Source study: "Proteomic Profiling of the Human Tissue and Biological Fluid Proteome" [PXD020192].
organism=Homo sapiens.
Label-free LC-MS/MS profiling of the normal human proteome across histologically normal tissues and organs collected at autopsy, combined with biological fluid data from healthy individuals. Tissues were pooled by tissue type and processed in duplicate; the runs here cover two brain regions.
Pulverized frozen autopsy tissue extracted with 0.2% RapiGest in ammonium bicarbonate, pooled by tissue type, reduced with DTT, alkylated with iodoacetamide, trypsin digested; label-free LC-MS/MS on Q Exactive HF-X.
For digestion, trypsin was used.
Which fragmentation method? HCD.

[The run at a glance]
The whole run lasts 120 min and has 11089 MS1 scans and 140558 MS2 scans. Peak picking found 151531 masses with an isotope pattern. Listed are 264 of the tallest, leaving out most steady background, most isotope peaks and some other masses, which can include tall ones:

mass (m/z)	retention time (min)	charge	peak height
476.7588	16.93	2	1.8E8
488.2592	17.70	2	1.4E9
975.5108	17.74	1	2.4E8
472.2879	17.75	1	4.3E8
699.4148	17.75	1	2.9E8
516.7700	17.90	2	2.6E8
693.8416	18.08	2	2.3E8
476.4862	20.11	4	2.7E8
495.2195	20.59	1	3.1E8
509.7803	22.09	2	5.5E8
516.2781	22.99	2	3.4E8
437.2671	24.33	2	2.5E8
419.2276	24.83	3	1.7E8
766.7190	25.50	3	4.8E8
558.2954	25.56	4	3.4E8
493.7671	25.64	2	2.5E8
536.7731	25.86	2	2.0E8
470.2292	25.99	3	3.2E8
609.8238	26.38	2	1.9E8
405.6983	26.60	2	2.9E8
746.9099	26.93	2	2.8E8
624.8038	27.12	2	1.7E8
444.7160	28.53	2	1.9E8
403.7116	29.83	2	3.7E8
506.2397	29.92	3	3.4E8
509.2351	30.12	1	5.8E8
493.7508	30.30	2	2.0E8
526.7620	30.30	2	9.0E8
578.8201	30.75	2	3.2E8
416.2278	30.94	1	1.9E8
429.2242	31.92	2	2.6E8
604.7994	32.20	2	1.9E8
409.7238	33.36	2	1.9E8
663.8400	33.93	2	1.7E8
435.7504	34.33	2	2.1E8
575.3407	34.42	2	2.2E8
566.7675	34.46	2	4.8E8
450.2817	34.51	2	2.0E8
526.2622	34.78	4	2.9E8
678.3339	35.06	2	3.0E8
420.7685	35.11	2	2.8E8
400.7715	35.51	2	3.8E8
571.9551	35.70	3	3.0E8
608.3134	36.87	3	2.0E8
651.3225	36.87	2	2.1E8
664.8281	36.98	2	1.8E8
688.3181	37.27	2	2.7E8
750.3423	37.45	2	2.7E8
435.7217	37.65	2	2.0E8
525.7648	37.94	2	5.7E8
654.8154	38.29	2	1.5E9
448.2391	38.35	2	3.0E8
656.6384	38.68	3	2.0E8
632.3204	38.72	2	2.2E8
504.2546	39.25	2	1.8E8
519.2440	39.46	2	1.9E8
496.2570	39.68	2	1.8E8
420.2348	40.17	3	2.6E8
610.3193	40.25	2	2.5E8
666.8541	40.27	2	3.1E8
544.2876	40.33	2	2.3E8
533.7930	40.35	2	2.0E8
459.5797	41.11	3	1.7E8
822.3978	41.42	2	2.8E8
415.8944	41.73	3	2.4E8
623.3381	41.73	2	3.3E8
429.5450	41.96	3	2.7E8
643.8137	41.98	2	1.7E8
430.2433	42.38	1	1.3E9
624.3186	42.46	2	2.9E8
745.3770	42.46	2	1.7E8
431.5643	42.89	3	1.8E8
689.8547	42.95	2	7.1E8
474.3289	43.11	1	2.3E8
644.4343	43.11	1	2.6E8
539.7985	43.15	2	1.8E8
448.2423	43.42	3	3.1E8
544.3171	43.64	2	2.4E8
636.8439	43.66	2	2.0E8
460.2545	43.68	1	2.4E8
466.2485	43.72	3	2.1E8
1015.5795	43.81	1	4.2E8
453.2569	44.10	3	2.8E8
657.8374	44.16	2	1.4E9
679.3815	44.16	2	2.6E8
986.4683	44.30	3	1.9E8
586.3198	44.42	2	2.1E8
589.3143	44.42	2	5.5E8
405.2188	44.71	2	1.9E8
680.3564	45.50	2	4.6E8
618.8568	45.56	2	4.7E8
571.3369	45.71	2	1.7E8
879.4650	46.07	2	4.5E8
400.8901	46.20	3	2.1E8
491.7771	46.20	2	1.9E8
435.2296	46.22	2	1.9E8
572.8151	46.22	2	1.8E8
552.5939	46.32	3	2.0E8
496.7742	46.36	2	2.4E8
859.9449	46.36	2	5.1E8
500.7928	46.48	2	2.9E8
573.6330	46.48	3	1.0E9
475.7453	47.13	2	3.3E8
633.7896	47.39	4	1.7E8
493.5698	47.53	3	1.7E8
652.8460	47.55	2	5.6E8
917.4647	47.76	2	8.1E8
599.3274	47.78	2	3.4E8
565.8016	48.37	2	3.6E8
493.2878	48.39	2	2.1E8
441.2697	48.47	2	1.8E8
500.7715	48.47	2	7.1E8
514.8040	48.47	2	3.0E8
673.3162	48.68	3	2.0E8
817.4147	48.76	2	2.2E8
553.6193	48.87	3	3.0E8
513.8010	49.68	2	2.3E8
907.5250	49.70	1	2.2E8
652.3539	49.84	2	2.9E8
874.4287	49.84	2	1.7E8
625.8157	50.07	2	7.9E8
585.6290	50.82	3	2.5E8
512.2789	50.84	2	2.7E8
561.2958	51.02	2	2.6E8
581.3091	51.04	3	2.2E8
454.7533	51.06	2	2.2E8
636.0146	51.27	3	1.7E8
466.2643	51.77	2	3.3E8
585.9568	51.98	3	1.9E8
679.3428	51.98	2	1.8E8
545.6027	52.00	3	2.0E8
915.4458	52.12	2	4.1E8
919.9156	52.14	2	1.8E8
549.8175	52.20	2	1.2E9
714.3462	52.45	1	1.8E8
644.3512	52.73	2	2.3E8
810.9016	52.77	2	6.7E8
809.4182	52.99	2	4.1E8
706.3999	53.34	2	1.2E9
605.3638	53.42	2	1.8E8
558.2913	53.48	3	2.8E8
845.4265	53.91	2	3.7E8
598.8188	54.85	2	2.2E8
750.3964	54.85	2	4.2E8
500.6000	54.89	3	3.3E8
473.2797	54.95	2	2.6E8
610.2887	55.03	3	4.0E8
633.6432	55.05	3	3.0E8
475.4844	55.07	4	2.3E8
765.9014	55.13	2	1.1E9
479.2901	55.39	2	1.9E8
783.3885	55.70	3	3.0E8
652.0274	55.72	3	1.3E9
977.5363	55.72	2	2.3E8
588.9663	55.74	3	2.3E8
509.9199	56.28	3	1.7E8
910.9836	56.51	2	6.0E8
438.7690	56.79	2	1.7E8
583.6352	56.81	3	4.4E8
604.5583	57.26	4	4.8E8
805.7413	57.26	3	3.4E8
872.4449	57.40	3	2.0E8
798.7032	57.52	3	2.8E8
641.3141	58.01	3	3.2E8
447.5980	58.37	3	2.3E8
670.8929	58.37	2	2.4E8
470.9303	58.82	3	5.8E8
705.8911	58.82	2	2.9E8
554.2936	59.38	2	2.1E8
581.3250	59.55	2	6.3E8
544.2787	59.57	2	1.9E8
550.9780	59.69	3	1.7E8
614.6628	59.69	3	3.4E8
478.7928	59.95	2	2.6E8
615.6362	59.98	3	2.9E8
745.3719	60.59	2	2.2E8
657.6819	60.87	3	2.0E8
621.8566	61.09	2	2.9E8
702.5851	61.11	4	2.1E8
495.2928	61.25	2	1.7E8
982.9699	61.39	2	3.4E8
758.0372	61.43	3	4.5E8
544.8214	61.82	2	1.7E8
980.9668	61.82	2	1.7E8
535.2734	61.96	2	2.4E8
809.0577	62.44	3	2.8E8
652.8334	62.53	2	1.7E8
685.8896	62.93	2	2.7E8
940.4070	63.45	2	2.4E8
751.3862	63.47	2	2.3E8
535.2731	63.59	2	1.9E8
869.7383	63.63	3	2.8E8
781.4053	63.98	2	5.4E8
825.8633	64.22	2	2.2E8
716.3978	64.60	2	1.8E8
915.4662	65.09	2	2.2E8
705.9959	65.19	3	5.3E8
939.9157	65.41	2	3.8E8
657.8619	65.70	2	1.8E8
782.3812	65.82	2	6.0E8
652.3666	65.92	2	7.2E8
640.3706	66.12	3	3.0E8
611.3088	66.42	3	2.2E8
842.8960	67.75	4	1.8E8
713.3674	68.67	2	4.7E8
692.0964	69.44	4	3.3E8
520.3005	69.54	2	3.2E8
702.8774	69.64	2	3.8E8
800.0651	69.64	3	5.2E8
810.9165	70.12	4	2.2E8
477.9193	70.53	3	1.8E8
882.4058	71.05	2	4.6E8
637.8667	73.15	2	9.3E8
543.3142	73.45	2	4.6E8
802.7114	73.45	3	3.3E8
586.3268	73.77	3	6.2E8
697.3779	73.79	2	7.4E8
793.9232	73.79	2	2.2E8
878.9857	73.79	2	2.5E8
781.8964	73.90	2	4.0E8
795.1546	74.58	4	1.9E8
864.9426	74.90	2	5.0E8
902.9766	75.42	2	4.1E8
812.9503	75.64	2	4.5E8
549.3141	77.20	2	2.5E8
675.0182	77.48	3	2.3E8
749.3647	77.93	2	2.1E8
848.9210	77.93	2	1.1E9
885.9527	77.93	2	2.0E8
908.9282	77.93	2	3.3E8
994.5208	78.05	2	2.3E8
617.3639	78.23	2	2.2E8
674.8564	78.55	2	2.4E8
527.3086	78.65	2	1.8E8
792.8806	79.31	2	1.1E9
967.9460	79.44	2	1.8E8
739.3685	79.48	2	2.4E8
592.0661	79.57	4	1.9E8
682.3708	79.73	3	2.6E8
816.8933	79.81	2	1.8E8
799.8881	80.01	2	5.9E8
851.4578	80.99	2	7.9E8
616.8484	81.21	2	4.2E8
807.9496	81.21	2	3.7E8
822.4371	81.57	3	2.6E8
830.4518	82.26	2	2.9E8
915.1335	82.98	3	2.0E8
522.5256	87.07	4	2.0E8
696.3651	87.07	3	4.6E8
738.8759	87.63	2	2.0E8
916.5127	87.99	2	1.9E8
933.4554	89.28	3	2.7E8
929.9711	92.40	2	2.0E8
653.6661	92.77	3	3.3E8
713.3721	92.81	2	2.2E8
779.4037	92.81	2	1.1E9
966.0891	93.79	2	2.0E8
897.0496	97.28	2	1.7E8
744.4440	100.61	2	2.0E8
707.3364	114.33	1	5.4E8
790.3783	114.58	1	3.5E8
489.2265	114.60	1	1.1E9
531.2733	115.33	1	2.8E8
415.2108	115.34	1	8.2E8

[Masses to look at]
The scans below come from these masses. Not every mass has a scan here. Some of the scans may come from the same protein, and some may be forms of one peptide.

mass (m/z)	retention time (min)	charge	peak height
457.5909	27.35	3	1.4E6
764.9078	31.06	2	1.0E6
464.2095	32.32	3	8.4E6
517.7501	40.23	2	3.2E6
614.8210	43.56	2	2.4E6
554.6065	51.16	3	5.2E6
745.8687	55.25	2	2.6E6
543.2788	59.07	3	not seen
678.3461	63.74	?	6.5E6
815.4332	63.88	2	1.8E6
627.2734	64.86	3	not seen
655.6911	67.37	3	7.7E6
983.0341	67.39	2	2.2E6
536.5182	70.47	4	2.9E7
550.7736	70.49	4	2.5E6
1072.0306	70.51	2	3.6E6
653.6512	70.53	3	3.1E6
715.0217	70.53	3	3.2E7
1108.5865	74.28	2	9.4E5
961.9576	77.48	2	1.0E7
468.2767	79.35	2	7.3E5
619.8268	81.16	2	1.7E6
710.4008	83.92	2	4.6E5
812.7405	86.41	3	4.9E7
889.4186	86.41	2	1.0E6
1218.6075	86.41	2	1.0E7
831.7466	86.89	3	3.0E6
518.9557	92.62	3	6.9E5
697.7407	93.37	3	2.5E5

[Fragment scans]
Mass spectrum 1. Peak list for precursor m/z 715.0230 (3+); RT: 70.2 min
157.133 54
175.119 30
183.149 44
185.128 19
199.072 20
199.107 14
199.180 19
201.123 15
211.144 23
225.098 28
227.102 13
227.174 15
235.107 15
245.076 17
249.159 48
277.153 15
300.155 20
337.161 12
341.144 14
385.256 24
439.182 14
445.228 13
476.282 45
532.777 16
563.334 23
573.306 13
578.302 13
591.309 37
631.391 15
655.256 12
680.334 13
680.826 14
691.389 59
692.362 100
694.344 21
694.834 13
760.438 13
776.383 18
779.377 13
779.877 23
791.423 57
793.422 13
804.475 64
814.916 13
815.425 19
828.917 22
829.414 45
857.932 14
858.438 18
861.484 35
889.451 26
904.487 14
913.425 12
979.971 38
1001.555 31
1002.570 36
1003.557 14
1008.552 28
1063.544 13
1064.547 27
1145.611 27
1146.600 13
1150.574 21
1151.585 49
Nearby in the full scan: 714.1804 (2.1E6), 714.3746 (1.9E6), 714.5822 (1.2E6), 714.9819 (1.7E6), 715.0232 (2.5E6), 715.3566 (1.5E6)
Sequence: ALDEYYDKHFTEFVPLR - confident
Marked peaks: 157.133 is a2, 175.119 is y1, 185.128 is b2, 300.155 is b3, 385.256 is y3, 573.306 is y9++, 631.391 is y5, 760.438 is y6, 857.932 is y13++, 858.438 is y13++ iso1, 861.484 is y7, 979.971 is y15++, 1008.552 is y8, 1145.611 is y9

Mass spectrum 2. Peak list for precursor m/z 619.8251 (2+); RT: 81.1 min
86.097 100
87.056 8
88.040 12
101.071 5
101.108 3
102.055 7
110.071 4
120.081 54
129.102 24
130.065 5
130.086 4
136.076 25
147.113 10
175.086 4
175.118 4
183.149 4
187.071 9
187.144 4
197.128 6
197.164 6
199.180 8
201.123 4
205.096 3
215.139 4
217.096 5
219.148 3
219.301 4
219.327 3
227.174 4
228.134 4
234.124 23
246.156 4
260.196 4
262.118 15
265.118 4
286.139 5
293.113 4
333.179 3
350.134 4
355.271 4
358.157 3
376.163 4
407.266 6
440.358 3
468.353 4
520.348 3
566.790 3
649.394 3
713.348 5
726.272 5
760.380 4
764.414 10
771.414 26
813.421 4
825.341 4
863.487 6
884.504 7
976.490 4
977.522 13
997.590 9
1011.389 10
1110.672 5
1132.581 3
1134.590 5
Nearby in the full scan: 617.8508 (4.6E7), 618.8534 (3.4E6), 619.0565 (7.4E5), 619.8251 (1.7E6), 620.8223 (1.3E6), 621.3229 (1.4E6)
Sequence: NFNVDEIFLK - confident
Marked peaks: 86.097 is imm(L/I), 87.056 is a1, 88.040 is imm(D), 101.108 is imm(K), 102.055 is imm(E), 120.081 is imm(F), 129.102 is y1-H2O, 130.086 is y1-NH3, 147.113 is y1, 234.124 is a2, 260.196 is y2, 262.118 is b2, 376.163 is b3, 407.266 is y3, 520.348 is y4, 649.394 is y5, 764.414 is y6, 863.487 is y7, 977.522 is y8

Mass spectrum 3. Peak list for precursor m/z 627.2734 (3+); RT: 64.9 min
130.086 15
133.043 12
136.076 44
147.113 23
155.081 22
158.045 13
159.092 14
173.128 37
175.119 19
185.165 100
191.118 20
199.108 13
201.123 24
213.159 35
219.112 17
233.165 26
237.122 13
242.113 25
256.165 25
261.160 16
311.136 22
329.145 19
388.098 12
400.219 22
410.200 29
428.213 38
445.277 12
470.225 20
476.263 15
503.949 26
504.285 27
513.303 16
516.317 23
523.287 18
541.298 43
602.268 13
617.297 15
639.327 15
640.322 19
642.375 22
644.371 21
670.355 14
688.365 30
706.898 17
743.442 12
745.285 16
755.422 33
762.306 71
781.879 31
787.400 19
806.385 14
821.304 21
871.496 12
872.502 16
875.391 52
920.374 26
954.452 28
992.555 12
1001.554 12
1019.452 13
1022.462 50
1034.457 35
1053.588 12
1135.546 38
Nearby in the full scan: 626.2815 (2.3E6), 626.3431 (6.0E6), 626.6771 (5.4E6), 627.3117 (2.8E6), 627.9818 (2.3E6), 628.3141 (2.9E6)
Sequence: unassigned
Part of the spectrum fits: SKGIYQSLEGAVQAGQLK (3+, m/z 626.34): 147.113 is y1, 445.277 is y4, 516.317 is y5, 644.371 is y6, 743.442 is y7, 871.496 is y9

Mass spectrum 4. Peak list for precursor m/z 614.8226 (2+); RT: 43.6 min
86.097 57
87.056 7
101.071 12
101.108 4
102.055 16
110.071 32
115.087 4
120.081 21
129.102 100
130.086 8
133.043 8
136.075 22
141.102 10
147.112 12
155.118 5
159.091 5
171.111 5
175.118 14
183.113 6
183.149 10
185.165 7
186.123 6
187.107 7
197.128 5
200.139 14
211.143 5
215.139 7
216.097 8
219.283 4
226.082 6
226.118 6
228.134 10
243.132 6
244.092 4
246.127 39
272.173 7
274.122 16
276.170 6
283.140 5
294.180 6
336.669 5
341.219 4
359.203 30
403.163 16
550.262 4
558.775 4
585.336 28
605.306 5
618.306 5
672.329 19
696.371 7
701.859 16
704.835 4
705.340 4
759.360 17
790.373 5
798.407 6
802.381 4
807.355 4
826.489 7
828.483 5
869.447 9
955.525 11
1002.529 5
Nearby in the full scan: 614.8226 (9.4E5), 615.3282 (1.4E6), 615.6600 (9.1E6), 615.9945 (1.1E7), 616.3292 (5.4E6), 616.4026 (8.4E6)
Sequence: C(cam)LELQPNNLK - fairly confident
Marked peaks: 86.097 is imm(L/I), 87.056 is imm(N), 101.071 is imm(Q), 101.108 is imm(K), 102.055 is imm(E), 129.102 is y1-H2O, 130.086 is y1-NH3, 133.043 is a1, 147.112 is y1, 246.127 is a2, 274.122 is b2, 403.163 is b3, 585.336 is y5, 696.371 is y6-NH3, 826.489 is y7, 955.525 is y8

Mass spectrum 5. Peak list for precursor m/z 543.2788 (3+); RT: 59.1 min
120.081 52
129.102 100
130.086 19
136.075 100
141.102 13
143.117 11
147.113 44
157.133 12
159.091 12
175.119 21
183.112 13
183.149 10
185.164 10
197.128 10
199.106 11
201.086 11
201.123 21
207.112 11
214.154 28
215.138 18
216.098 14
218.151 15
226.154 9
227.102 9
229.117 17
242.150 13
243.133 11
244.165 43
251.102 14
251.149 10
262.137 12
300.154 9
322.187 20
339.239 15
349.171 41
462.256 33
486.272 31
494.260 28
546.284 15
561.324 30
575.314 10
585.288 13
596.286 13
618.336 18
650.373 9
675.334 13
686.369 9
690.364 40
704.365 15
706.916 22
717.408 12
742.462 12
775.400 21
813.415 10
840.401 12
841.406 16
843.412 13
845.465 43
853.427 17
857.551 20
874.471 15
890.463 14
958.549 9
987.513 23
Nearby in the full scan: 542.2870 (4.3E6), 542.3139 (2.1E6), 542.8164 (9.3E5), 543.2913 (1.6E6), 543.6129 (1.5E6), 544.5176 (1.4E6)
Sequence: FKEVAEAYEVLSDK - confident
Marked peaks: 120.081 is imm(F), 129.102 is y1-H2O, 130.086 is y1-NH3, 136.075 is imm(Y), 147.113 is y1, 262.137 is y2, 300.154 is internal EVA, 349.171 is y3, 462.256 is y4, 486.272 is b4-H2O, 561.324 is y5, 575.314 is b5, 675.334 is b12-NH3++, 690.364 is y6, 704.365 is b6, 775.400 is b7, 853.427 is y7

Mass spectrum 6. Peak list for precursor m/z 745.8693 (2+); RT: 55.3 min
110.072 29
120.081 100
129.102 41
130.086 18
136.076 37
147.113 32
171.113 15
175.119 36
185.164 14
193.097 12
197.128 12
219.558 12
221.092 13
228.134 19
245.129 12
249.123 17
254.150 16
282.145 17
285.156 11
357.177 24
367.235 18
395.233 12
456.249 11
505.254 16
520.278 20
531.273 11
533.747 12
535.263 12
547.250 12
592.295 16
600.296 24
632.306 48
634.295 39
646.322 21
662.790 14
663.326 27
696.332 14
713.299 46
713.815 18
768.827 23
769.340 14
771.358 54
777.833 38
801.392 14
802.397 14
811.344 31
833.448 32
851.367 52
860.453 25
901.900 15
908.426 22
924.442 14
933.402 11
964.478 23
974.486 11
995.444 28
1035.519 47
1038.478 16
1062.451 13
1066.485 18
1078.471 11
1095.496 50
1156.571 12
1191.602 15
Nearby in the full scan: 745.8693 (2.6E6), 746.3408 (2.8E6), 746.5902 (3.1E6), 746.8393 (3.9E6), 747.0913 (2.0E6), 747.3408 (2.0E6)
Sequence: unidentified

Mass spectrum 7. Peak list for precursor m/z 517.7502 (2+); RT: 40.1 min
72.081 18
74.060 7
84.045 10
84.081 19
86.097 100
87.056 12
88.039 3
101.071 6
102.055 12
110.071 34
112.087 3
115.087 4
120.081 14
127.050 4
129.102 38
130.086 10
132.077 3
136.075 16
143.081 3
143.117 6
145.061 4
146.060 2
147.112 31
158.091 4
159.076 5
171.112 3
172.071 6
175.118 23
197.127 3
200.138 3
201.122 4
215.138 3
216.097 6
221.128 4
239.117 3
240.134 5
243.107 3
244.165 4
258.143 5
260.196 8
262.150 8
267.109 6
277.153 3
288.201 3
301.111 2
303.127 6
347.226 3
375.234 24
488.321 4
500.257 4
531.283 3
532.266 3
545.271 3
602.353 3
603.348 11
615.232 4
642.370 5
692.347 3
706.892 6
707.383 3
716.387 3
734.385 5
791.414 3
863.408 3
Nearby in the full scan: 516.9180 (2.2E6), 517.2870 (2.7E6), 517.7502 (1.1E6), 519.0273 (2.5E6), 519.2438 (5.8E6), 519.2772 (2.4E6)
Sequence: GNEMSEVLR - tentative
Marked peaks: 72.081 is imm(V), 84.045 is imm(E-H2O), 86.097 is imm(L/I), 87.056 is imm(N), 102.055 is imm(E), 112.087 is imm(R-NH3), 158.091 is y1-NH3, 172.071 is b2, 175.118 is y1, 288.201 is y2, 301.111 is b3, 603.348 is y5, 716.387 is y6-H2O, 734.385 is y6

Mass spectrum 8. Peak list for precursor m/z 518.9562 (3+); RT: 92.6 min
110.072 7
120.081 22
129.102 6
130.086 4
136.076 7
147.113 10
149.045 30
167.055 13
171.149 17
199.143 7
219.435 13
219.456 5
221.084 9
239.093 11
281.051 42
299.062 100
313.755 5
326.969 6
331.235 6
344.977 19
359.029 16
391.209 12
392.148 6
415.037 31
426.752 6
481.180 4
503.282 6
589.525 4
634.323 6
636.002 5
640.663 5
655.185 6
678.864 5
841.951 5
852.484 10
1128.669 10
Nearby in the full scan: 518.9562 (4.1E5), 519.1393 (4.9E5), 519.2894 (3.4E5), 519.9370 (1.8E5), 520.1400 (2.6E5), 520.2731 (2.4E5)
Sequence: VVEDFIHLVGDALK - fairly confident
Marked peaks: 110.072 is imm(H), 120.081 is imm(F), 129.102 is y1-H2O, 130.086 is y1-NH3, 147.113 is y1, 171.149 is a2, 199.143 is b2, 331.235 is y3, 392.148 is internal EDF, 426.752 is y8++, 503.282 is y5, 678.864 is y12++, 852.484 is y8

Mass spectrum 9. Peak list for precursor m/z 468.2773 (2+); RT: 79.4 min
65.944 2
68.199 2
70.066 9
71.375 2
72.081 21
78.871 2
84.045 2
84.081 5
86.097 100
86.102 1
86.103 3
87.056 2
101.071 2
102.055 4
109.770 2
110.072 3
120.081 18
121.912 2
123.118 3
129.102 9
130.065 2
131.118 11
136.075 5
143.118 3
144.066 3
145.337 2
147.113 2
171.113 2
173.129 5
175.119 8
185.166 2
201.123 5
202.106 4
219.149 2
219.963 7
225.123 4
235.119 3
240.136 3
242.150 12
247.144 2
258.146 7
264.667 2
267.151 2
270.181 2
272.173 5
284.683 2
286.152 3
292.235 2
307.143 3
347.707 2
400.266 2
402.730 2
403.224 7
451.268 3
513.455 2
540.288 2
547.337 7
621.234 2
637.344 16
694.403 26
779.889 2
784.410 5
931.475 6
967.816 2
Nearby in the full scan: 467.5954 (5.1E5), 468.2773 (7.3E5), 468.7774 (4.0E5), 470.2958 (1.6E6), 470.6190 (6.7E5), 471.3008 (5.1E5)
Sequence: LQFFKPR - fairly confident
Marked peaks: 70.066 is imm(P), 84.045 is imm(Q-NH3), 84.081 is imm(K-NH3), 86.097 is imm(L/I), 101.071 is imm(Q), 120.081 is imm(F), 175.119 is y1, 225.123 is b2-NH3, 242.150 is b2, 272.173 is y2, 347.707 is y5++, 400.266 is y3, 403.224 is y6-NH3++, 547.337 is y4, 694.403 is y5

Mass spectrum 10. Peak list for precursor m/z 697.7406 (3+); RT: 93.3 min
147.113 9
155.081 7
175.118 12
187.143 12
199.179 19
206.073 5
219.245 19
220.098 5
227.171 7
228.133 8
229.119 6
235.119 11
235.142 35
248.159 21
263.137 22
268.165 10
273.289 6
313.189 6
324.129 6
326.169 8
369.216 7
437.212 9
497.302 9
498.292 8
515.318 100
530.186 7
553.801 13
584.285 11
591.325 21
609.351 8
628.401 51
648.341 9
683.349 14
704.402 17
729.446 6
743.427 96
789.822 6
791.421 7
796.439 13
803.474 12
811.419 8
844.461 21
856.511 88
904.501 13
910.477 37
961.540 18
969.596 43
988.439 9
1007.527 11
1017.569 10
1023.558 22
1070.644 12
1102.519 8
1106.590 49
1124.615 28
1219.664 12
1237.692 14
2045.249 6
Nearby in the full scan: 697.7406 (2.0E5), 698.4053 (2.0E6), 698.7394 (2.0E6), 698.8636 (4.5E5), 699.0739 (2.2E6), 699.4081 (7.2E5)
Sequence: (cam)-VLGHVNNILISAVLPTAFR - doubtful; alternatively VLGH(cam)VNNILISAVLPTAFR - doubtful
These differ only in where the modification sits.
Marked peaks (top candidate): 175.118 is y1, 591.325 is y5, 609.351 is b11++, 704.402 is y6, 791.421 is b7, 803.474 is y7, 856.511 is y8-H2O, 904.501 is b8, 961.540 is y9, 1017.569 is b9

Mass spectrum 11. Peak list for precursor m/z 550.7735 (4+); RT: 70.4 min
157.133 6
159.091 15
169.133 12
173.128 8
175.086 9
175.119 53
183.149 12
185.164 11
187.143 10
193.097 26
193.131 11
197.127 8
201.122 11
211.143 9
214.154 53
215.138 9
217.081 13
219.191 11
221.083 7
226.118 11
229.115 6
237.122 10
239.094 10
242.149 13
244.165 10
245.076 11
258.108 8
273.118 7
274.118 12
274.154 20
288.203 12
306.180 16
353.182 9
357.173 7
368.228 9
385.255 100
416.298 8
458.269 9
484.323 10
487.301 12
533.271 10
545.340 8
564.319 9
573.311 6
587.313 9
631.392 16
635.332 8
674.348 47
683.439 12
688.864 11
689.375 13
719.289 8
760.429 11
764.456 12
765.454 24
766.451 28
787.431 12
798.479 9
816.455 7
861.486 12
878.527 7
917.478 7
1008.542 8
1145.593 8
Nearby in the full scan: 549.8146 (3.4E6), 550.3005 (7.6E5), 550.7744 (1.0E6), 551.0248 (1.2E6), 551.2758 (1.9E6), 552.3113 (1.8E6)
Relative to scan 1, this peptide measures about 57.02 Da heavier. Recurring here: that scan's y1, y3, y5, y6, y7, y8, y9 and y9++. Shifted by that mass: that scan's b2 to 242.149, b3 to 357.173.
Sequence: (cam)-ALDEYYDKHFTEFVPLR - leaning
Marked peaks: 175.119 is y1, 193.131 is y3++, 214.154 is a2, 242.149 is b2, 288.203 is y2, 357.173 is b3, 368.228 is y3-NH3, 385.255 is y3, 484.323 is y4, 573.311 is y9++, 631.392 is y5, 760.429 is y6, 861.486 is y7, 1008.542 is y8, 1145.593 is y9

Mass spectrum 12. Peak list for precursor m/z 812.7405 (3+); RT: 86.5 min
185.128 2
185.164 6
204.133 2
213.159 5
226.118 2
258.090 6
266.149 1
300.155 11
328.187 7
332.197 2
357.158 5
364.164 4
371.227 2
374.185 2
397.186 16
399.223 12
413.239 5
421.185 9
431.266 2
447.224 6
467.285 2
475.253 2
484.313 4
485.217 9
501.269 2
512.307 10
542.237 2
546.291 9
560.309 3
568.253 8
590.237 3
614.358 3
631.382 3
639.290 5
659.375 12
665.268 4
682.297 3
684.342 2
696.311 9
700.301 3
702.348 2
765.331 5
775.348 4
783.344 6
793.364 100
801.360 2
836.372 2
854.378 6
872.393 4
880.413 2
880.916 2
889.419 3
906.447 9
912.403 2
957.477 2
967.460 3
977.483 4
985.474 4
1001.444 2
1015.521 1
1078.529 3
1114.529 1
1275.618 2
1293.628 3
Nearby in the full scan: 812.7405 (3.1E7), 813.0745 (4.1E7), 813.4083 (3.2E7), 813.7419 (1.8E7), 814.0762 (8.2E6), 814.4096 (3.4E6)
Sequence: VLDALFPC(cam)VQGGTTAIPGAFGC(cam)GK - confident
Marked peaks: 185.128 is internal AL, 185.164 is a2, 204.133 is y2, 213.159 is b2, 226.118 is internal PGA, 258.090 is internal PC(cam), 300.155 is internal LDA, 328.187 is b3, 332.197 is internal ALF, 357.158 is internal PC(cam)V, 364.164 is y3, 371.227 is a4, 397.186 is y8++, 399.223 is b4, 413.239 is internal LDAL, 421.185 is y4, 447.224 is internal DALF, 484.313 is a5, 485.217 is internal PC(cam)VQ, 512.307 is b5, 542.237 is internal PC(cam)VQG, 568.253 is y5, 590.237 is internal PGAFGC(cam), 631.382 is a6, 639.290 is y6, 659.375 is b6, 696.311 is y7, 793.364 is y8, 880.413 is y18-H2O++, 880.916 is y18-H2O++ iso1, 889.419 is y18++, 906.447 is y9, 977.483 is y10, 1015.521 is b9, 1078.529 is y11, 1275.618 is y14-H2O, 1293.628 is y14

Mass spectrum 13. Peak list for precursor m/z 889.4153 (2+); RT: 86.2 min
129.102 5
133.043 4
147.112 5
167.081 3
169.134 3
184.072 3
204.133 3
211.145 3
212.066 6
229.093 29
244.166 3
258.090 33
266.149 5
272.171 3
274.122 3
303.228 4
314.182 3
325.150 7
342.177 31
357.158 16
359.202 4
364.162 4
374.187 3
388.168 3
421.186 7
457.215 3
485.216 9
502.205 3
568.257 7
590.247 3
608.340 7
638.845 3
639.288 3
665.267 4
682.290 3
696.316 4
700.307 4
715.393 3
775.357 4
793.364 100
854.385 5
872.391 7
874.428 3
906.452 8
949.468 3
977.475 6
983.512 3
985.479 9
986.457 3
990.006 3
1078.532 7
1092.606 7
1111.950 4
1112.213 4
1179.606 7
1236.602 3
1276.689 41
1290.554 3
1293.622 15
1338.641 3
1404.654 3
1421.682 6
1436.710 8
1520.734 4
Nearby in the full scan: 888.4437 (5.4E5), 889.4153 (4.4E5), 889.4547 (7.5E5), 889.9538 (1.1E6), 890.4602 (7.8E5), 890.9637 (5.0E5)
Relative to scan 12, this peptide measures about 658.38 Da lighter. The two peak together, so the shorter may have broken off the longer in the ion source. Recurring here: that scan's y5, y6, y7, y8, y9, y10, y11 and y14.
Sequence: PC(cam)VQGGTTAIPGAFGC(cam)GK - fairly confident
Marked peaks: 129.102 is y1-H2O, 133.043 is imm(C(cam)), 147.112 is y1, 204.133 is y2, 211.145 is internal IP, 258.090 is b2, 342.177 is internal VQGG, 357.158 is b3, 364.162 is y3, 421.186 is y4, 485.216 is b4, 568.257 is y5, 639.288 is y6, 682.290 is b7-H2O, 696.316 is y7, 700.307 is b7, 793.364 is y8, 854.385 is b9-H2O, 872.391 is b9, 906.452 is y9, 977.475 is y10, 985.479 is b10, 1078.532 is y11, 1236.602 is y13, 1293.622 is y14, 1404.654 is y15-NH3, 1421.682 is y15, 1520.734 is y16

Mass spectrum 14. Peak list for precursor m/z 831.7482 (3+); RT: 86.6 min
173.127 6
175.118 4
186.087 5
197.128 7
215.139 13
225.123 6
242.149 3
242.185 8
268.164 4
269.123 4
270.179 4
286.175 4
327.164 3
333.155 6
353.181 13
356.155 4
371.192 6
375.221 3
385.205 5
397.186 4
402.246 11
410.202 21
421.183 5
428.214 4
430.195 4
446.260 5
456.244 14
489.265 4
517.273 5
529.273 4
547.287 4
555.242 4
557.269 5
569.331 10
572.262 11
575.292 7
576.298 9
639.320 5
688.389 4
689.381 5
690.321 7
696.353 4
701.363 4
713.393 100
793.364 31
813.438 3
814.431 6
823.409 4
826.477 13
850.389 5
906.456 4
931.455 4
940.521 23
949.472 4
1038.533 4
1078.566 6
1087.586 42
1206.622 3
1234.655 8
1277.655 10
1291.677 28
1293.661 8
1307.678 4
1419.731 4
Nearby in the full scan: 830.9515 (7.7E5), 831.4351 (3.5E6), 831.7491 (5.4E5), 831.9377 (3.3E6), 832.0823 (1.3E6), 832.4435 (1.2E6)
Sequence: (cam)-VLDALFPC(cam)VQGGTTAIPGAFGC(cam)GK - tentative
Marked peaks: 242.185 is a2, 270.179 is b2, 385.205 is b3, 397.186 is y8++, 421.183 is y4, 456.244 is b4, 569.331 is b5, 793.364 is y8, 813.438 is b7, 906.456 is y9

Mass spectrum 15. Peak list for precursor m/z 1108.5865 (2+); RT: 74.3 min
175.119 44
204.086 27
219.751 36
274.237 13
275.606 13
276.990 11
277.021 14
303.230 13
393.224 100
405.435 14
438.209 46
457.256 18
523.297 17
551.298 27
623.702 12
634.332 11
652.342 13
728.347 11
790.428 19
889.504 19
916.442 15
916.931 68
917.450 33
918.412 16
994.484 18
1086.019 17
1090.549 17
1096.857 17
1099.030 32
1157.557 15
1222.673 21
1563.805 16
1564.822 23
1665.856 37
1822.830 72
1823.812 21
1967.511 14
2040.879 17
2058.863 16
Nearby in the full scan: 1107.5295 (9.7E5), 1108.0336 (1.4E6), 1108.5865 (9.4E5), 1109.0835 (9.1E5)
Sequence: VGSH(cam)ITGGDIYGIVSENSLIK - doubtful; alternatively (cam)-VGSHITGGDIYGIVSENSLIK - doubtful
These differ only in where the modification sits.
Marked peaks (top candidate): 438.209 is b4, 523.297 is a5, 551.298 is b5, 634.332 is b6-H2O, 652.342 is b6, 790.428 is y7, 889.504 is y8, 994.484 is b10, 1157.557 is b11, 1222.673 is y11, 1564.822 is y15, 1665.856 is y16

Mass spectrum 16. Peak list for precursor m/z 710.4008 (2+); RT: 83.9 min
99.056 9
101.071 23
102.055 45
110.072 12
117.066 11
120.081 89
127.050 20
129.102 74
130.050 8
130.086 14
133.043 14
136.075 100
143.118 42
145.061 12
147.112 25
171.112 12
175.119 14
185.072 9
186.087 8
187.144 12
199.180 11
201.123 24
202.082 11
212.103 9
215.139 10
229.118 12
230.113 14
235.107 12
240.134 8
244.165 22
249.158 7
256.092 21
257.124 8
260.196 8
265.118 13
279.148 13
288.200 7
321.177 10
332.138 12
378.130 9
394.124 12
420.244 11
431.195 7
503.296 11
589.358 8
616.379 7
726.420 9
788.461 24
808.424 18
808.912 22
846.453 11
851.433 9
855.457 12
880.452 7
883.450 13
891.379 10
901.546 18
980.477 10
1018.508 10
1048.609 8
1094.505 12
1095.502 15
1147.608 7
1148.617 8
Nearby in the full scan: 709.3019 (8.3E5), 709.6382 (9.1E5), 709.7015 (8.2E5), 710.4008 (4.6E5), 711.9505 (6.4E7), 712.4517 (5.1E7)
Sequence: AVSNFLTALSLQR - fairly confident
Marked peaks: 101.071 is imm(Q), 120.081 is imm(F), 143.118 is a2, 171.112 is b2, 175.119 is y1, 240.134 is b3-H2O, 503.296 is y4, 616.379 is y5, 788.461 is y7, 901.546 is y8, 1048.609 is y9

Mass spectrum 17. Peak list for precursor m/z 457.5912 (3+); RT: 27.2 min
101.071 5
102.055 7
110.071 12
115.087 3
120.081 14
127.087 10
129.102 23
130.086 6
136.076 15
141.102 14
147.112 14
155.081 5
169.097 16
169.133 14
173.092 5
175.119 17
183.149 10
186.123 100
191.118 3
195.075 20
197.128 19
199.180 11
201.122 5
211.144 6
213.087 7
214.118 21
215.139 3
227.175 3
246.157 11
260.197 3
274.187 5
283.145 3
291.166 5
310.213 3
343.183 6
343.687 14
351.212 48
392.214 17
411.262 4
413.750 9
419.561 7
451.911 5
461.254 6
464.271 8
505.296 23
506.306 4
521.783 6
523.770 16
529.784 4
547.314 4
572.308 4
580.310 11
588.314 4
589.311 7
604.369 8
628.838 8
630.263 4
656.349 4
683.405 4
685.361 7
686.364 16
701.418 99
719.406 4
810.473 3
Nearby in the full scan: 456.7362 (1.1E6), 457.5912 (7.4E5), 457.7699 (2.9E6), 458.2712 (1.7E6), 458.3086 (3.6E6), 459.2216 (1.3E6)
Sequence: IPLSGSNQEIRR isolated at M+1 - fairly confident
Marked peaks: 101.071 is imm(Q), 102.055 is imm(E), 175.119 is y1, 183.149 is a2, 211.144 is b2, 411.262 is b4, 419.561 is y11+++, 523.770 is y9++, 580.310 is y10++, 628.838 is y11++

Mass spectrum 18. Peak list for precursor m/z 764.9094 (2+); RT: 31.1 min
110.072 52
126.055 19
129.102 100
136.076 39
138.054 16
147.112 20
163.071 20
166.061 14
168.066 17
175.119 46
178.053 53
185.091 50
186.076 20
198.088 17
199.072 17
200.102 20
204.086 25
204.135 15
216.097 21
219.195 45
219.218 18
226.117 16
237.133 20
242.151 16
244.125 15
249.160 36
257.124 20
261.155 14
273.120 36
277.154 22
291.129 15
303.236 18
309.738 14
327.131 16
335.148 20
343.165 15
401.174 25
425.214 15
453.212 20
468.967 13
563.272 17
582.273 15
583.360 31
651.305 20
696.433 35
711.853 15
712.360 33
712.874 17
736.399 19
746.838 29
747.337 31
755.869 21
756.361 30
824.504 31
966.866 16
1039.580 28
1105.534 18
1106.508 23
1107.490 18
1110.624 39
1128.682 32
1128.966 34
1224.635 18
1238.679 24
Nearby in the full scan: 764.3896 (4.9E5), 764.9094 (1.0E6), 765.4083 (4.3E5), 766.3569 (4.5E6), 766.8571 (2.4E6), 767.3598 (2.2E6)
Sequence: KAAAQLLQSQAQQSG - confident
Marked peaks: 163.071 is y2, 273.120 is y3-H2O, 291.129 is y3, 401.174 is y4-H2O, 583.360 is b6, 696.433 is b7, 824.504 is b8, 1039.580 is b10, 1110.624 is b11, 1238.679 is b12

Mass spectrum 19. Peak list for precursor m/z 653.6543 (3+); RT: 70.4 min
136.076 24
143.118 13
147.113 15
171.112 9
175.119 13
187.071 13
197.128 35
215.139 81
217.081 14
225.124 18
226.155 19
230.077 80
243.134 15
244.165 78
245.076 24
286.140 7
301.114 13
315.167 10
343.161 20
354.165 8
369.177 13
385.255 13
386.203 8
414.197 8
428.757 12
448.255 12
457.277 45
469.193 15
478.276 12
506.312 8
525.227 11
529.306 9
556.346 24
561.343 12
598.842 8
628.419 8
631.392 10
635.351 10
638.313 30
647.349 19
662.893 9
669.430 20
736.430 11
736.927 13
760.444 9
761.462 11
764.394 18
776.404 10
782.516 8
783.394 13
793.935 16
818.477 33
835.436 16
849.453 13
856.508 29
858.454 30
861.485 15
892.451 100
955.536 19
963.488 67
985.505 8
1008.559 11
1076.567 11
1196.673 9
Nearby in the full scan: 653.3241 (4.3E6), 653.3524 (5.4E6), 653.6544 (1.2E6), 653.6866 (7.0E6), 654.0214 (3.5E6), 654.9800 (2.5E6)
Compared with scan 1, the neutral mass is about 184.11 Da lighter. The two peak together, so the shorter may have broken off the longer in the ion source. Recurring here: scan 1's y1, y3, y5, y6, y7 and y8.
Sequence: DEYYDKHFTEFVPLR - fairly confident
Marked peaks: 136.076 is imm(Y), 175.119 is y1, 217.081 is a2, 245.076 is b2, 385.255 is y3, 631.392 is y5, 760.444 is y6, 776.404 is y12++, 861.485 is y7, 1008.559 is y8

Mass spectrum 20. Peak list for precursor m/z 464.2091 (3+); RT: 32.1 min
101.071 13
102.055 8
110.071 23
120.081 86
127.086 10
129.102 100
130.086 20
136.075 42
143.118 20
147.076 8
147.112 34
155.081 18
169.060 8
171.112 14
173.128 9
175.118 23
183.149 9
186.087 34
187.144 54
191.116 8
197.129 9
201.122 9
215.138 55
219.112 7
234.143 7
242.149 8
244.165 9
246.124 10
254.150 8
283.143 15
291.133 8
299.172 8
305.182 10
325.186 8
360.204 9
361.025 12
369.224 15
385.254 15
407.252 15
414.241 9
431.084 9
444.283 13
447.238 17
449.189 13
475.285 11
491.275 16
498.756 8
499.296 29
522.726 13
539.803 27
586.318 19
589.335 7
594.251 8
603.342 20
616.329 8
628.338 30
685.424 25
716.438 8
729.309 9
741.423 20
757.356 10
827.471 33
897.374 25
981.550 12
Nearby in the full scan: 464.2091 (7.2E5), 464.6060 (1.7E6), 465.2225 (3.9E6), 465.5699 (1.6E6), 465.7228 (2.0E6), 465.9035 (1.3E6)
Sequence: IGAFGYM(cam)EC(cam)SAK - doubtful; alternatively (cam)-IGAFGYMEC(cam)SAK - doubtful
These differ only in where the modification sits.
Marked peaks (top candidate): 102.055 is imm(E), 120.081 is imm(F), 129.102 is y1-H2O, 130.086 is y1-NH3, 136.075 is imm(Y), 143.118 is a2, 147.112 is y1, 171.112 is b2, 201.122 is y2-NH3, 242.149 is b3, 305.182 is y3, 594.251 is y5

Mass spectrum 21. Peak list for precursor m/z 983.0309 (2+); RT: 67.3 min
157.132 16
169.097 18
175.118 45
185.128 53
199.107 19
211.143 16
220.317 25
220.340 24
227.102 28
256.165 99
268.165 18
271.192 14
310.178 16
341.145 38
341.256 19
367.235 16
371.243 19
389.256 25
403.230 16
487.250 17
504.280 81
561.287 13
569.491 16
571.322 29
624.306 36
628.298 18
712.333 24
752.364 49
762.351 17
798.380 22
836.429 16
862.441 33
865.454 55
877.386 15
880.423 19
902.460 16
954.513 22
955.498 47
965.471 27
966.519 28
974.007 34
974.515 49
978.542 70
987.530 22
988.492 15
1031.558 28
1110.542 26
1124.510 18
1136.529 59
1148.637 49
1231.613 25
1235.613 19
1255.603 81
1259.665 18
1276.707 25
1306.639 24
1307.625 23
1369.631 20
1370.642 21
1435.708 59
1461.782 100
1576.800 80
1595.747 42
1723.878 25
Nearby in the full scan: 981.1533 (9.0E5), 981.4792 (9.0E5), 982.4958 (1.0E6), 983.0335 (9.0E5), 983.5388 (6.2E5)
Sequence: KLFN(deam)GQQGIIIQNFSTR - confident
Marked peaks: 175.118 is y1, 371.243 is b3-H2O, 389.256 is b3, 487.250 is b4-NH3, 504.280 is b4, 624.306 is y5, 752.364 is y6, 862.441 is y15++, 865.454 is y7, 974.007 is parent-H2O++, 974.515 is parent-NH3++, 978.542 is y8, 987.530 is b9, 1148.637 is y10, 1259.665 is y11-NH3, 1276.707 is y11, 1461.782 is y13, 1576.800 is y14, 1723.878 is y15

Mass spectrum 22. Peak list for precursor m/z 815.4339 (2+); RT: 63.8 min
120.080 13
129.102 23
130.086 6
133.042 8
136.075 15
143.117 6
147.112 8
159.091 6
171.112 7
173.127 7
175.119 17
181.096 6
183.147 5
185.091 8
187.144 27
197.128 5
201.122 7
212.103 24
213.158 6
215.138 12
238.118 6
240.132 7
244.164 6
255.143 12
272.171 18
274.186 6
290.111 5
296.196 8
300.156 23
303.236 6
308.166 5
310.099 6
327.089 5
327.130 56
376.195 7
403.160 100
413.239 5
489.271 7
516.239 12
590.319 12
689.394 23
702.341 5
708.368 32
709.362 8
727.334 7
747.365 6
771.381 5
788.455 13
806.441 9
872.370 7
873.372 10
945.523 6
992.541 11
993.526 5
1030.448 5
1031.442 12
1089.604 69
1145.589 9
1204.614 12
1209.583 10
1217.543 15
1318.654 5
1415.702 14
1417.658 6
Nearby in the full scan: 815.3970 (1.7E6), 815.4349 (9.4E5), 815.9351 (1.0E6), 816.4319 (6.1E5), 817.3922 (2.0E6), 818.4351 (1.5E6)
Sequence: TIPNDPGFVVTLSNR - confident
Marked peaks: 120.080 is imm(F), 175.119 is y1, 187.144 is a2, 197.128 is b2-H2O, 215.138 is b2, 376.195 is y3, 489.271 is y4, 590.319 is y5, 689.394 is y6, 708.368 is y13++, 788.455 is y7, 806.441 is parent-H2O++, 992.541 is y9, 1089.604 is y10, 1204.614 is y11, 1318.654 is y12, 1415.702 is y13

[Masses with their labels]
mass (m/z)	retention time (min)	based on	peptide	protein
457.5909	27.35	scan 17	IPLSGSNQEIRR isolated at M+1	ERMN
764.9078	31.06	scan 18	KAAAQLLQSQAQQSG	SEPTIN11
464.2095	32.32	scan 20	IGAFGYM(cam)EC(cam)SAK (only a guess)	RHOA, if the peptide is right
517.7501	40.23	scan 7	GNEMSEVLR (uncertain)	ATP6V1A, if the peptide is right
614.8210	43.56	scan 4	C(cam)LELQPNNLK	PEX5L
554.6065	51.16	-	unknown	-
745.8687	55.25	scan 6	unknown	-
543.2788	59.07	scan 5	FKEVAEAYEVLSDK	DNAJB2
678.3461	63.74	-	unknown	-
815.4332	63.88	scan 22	TIPNDPGFVVTLSNR	USP7
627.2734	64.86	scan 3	unknown	-
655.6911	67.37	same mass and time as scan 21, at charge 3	KLFN(deam)GQQGIIIQNFSTR	NEGR1
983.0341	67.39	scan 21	KLFN(deam)GQQGIIIQNFSTR	NEGR1
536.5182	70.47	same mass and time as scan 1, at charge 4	ALDEYYDKHFTEFVPLR	ATP6V1A
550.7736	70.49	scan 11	(cam)-ALDEYYDKHFTEFVPLR (uncertain)	ATP6V1A, if the peptide is right
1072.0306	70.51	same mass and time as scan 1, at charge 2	ALDEYYDKHFTEFVPLR	ATP6V1A
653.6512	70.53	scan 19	DEYYDKHFTEFVPLR	ATP6V1A
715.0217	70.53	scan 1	ALDEYYDKHFTEFVPLR	ATP6V1A
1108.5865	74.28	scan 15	VGSH(cam)ITGGDIYGIVSENSLIK (only a guess)	ATP6V1A, if the peptide is right
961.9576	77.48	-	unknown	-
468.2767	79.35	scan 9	LQFFKPR	USP7
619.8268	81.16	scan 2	NFNVDEIFLK	RAB12
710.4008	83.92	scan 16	AVSNFLTALSLQR	PEX5L
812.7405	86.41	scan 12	VLDALFPC(cam)VQGGTTAIPGAFGC(cam)GK	ATP6V1A
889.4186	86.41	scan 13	PC(cam)VQGGTTAIPGAFGC(cam)GK	ATP6V1A
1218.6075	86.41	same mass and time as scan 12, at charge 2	VLDALFPC(cam)VQGGTTAIPGAFGC(cam)GK	ATP6V1A
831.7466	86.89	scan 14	(cam)-VLDALFPC(cam)VQGGTTAIPGAFGC(cam)GK (only a guess)	ATP6V1A, if the peptide is right
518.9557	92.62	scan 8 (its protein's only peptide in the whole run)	VVEDFIHLVGDALK	ADGRB2 (rests on one peptide)
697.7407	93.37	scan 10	(cam)-VLGHVNNILISAVLPTAFR (only a guess)	GDAP1, if the peptide is right

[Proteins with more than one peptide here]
- Scans 1, 12, 13 and 19: 4 peptides of V-type proton ATPase catalytic subunit A (ATP6V1A, P38606). These scans cover residues 233-256 and 460-476 of its 617 residues. Scans 7, 11, 14 and 15 may belong here too.
- Scans 4 and 16: 2 peptides of PEX5-related protein (PEX5L, Q8IYB4). These scans cover residues 386-395 and 561-573 of its 626 residues.
- Scans 9 and 22: 2 peptides of Ubiquitin carboxyl-terminal hydrolase 7 (USP7, Q93009). These scans cover residues 802-816 and 865-871 of its 1102 residues.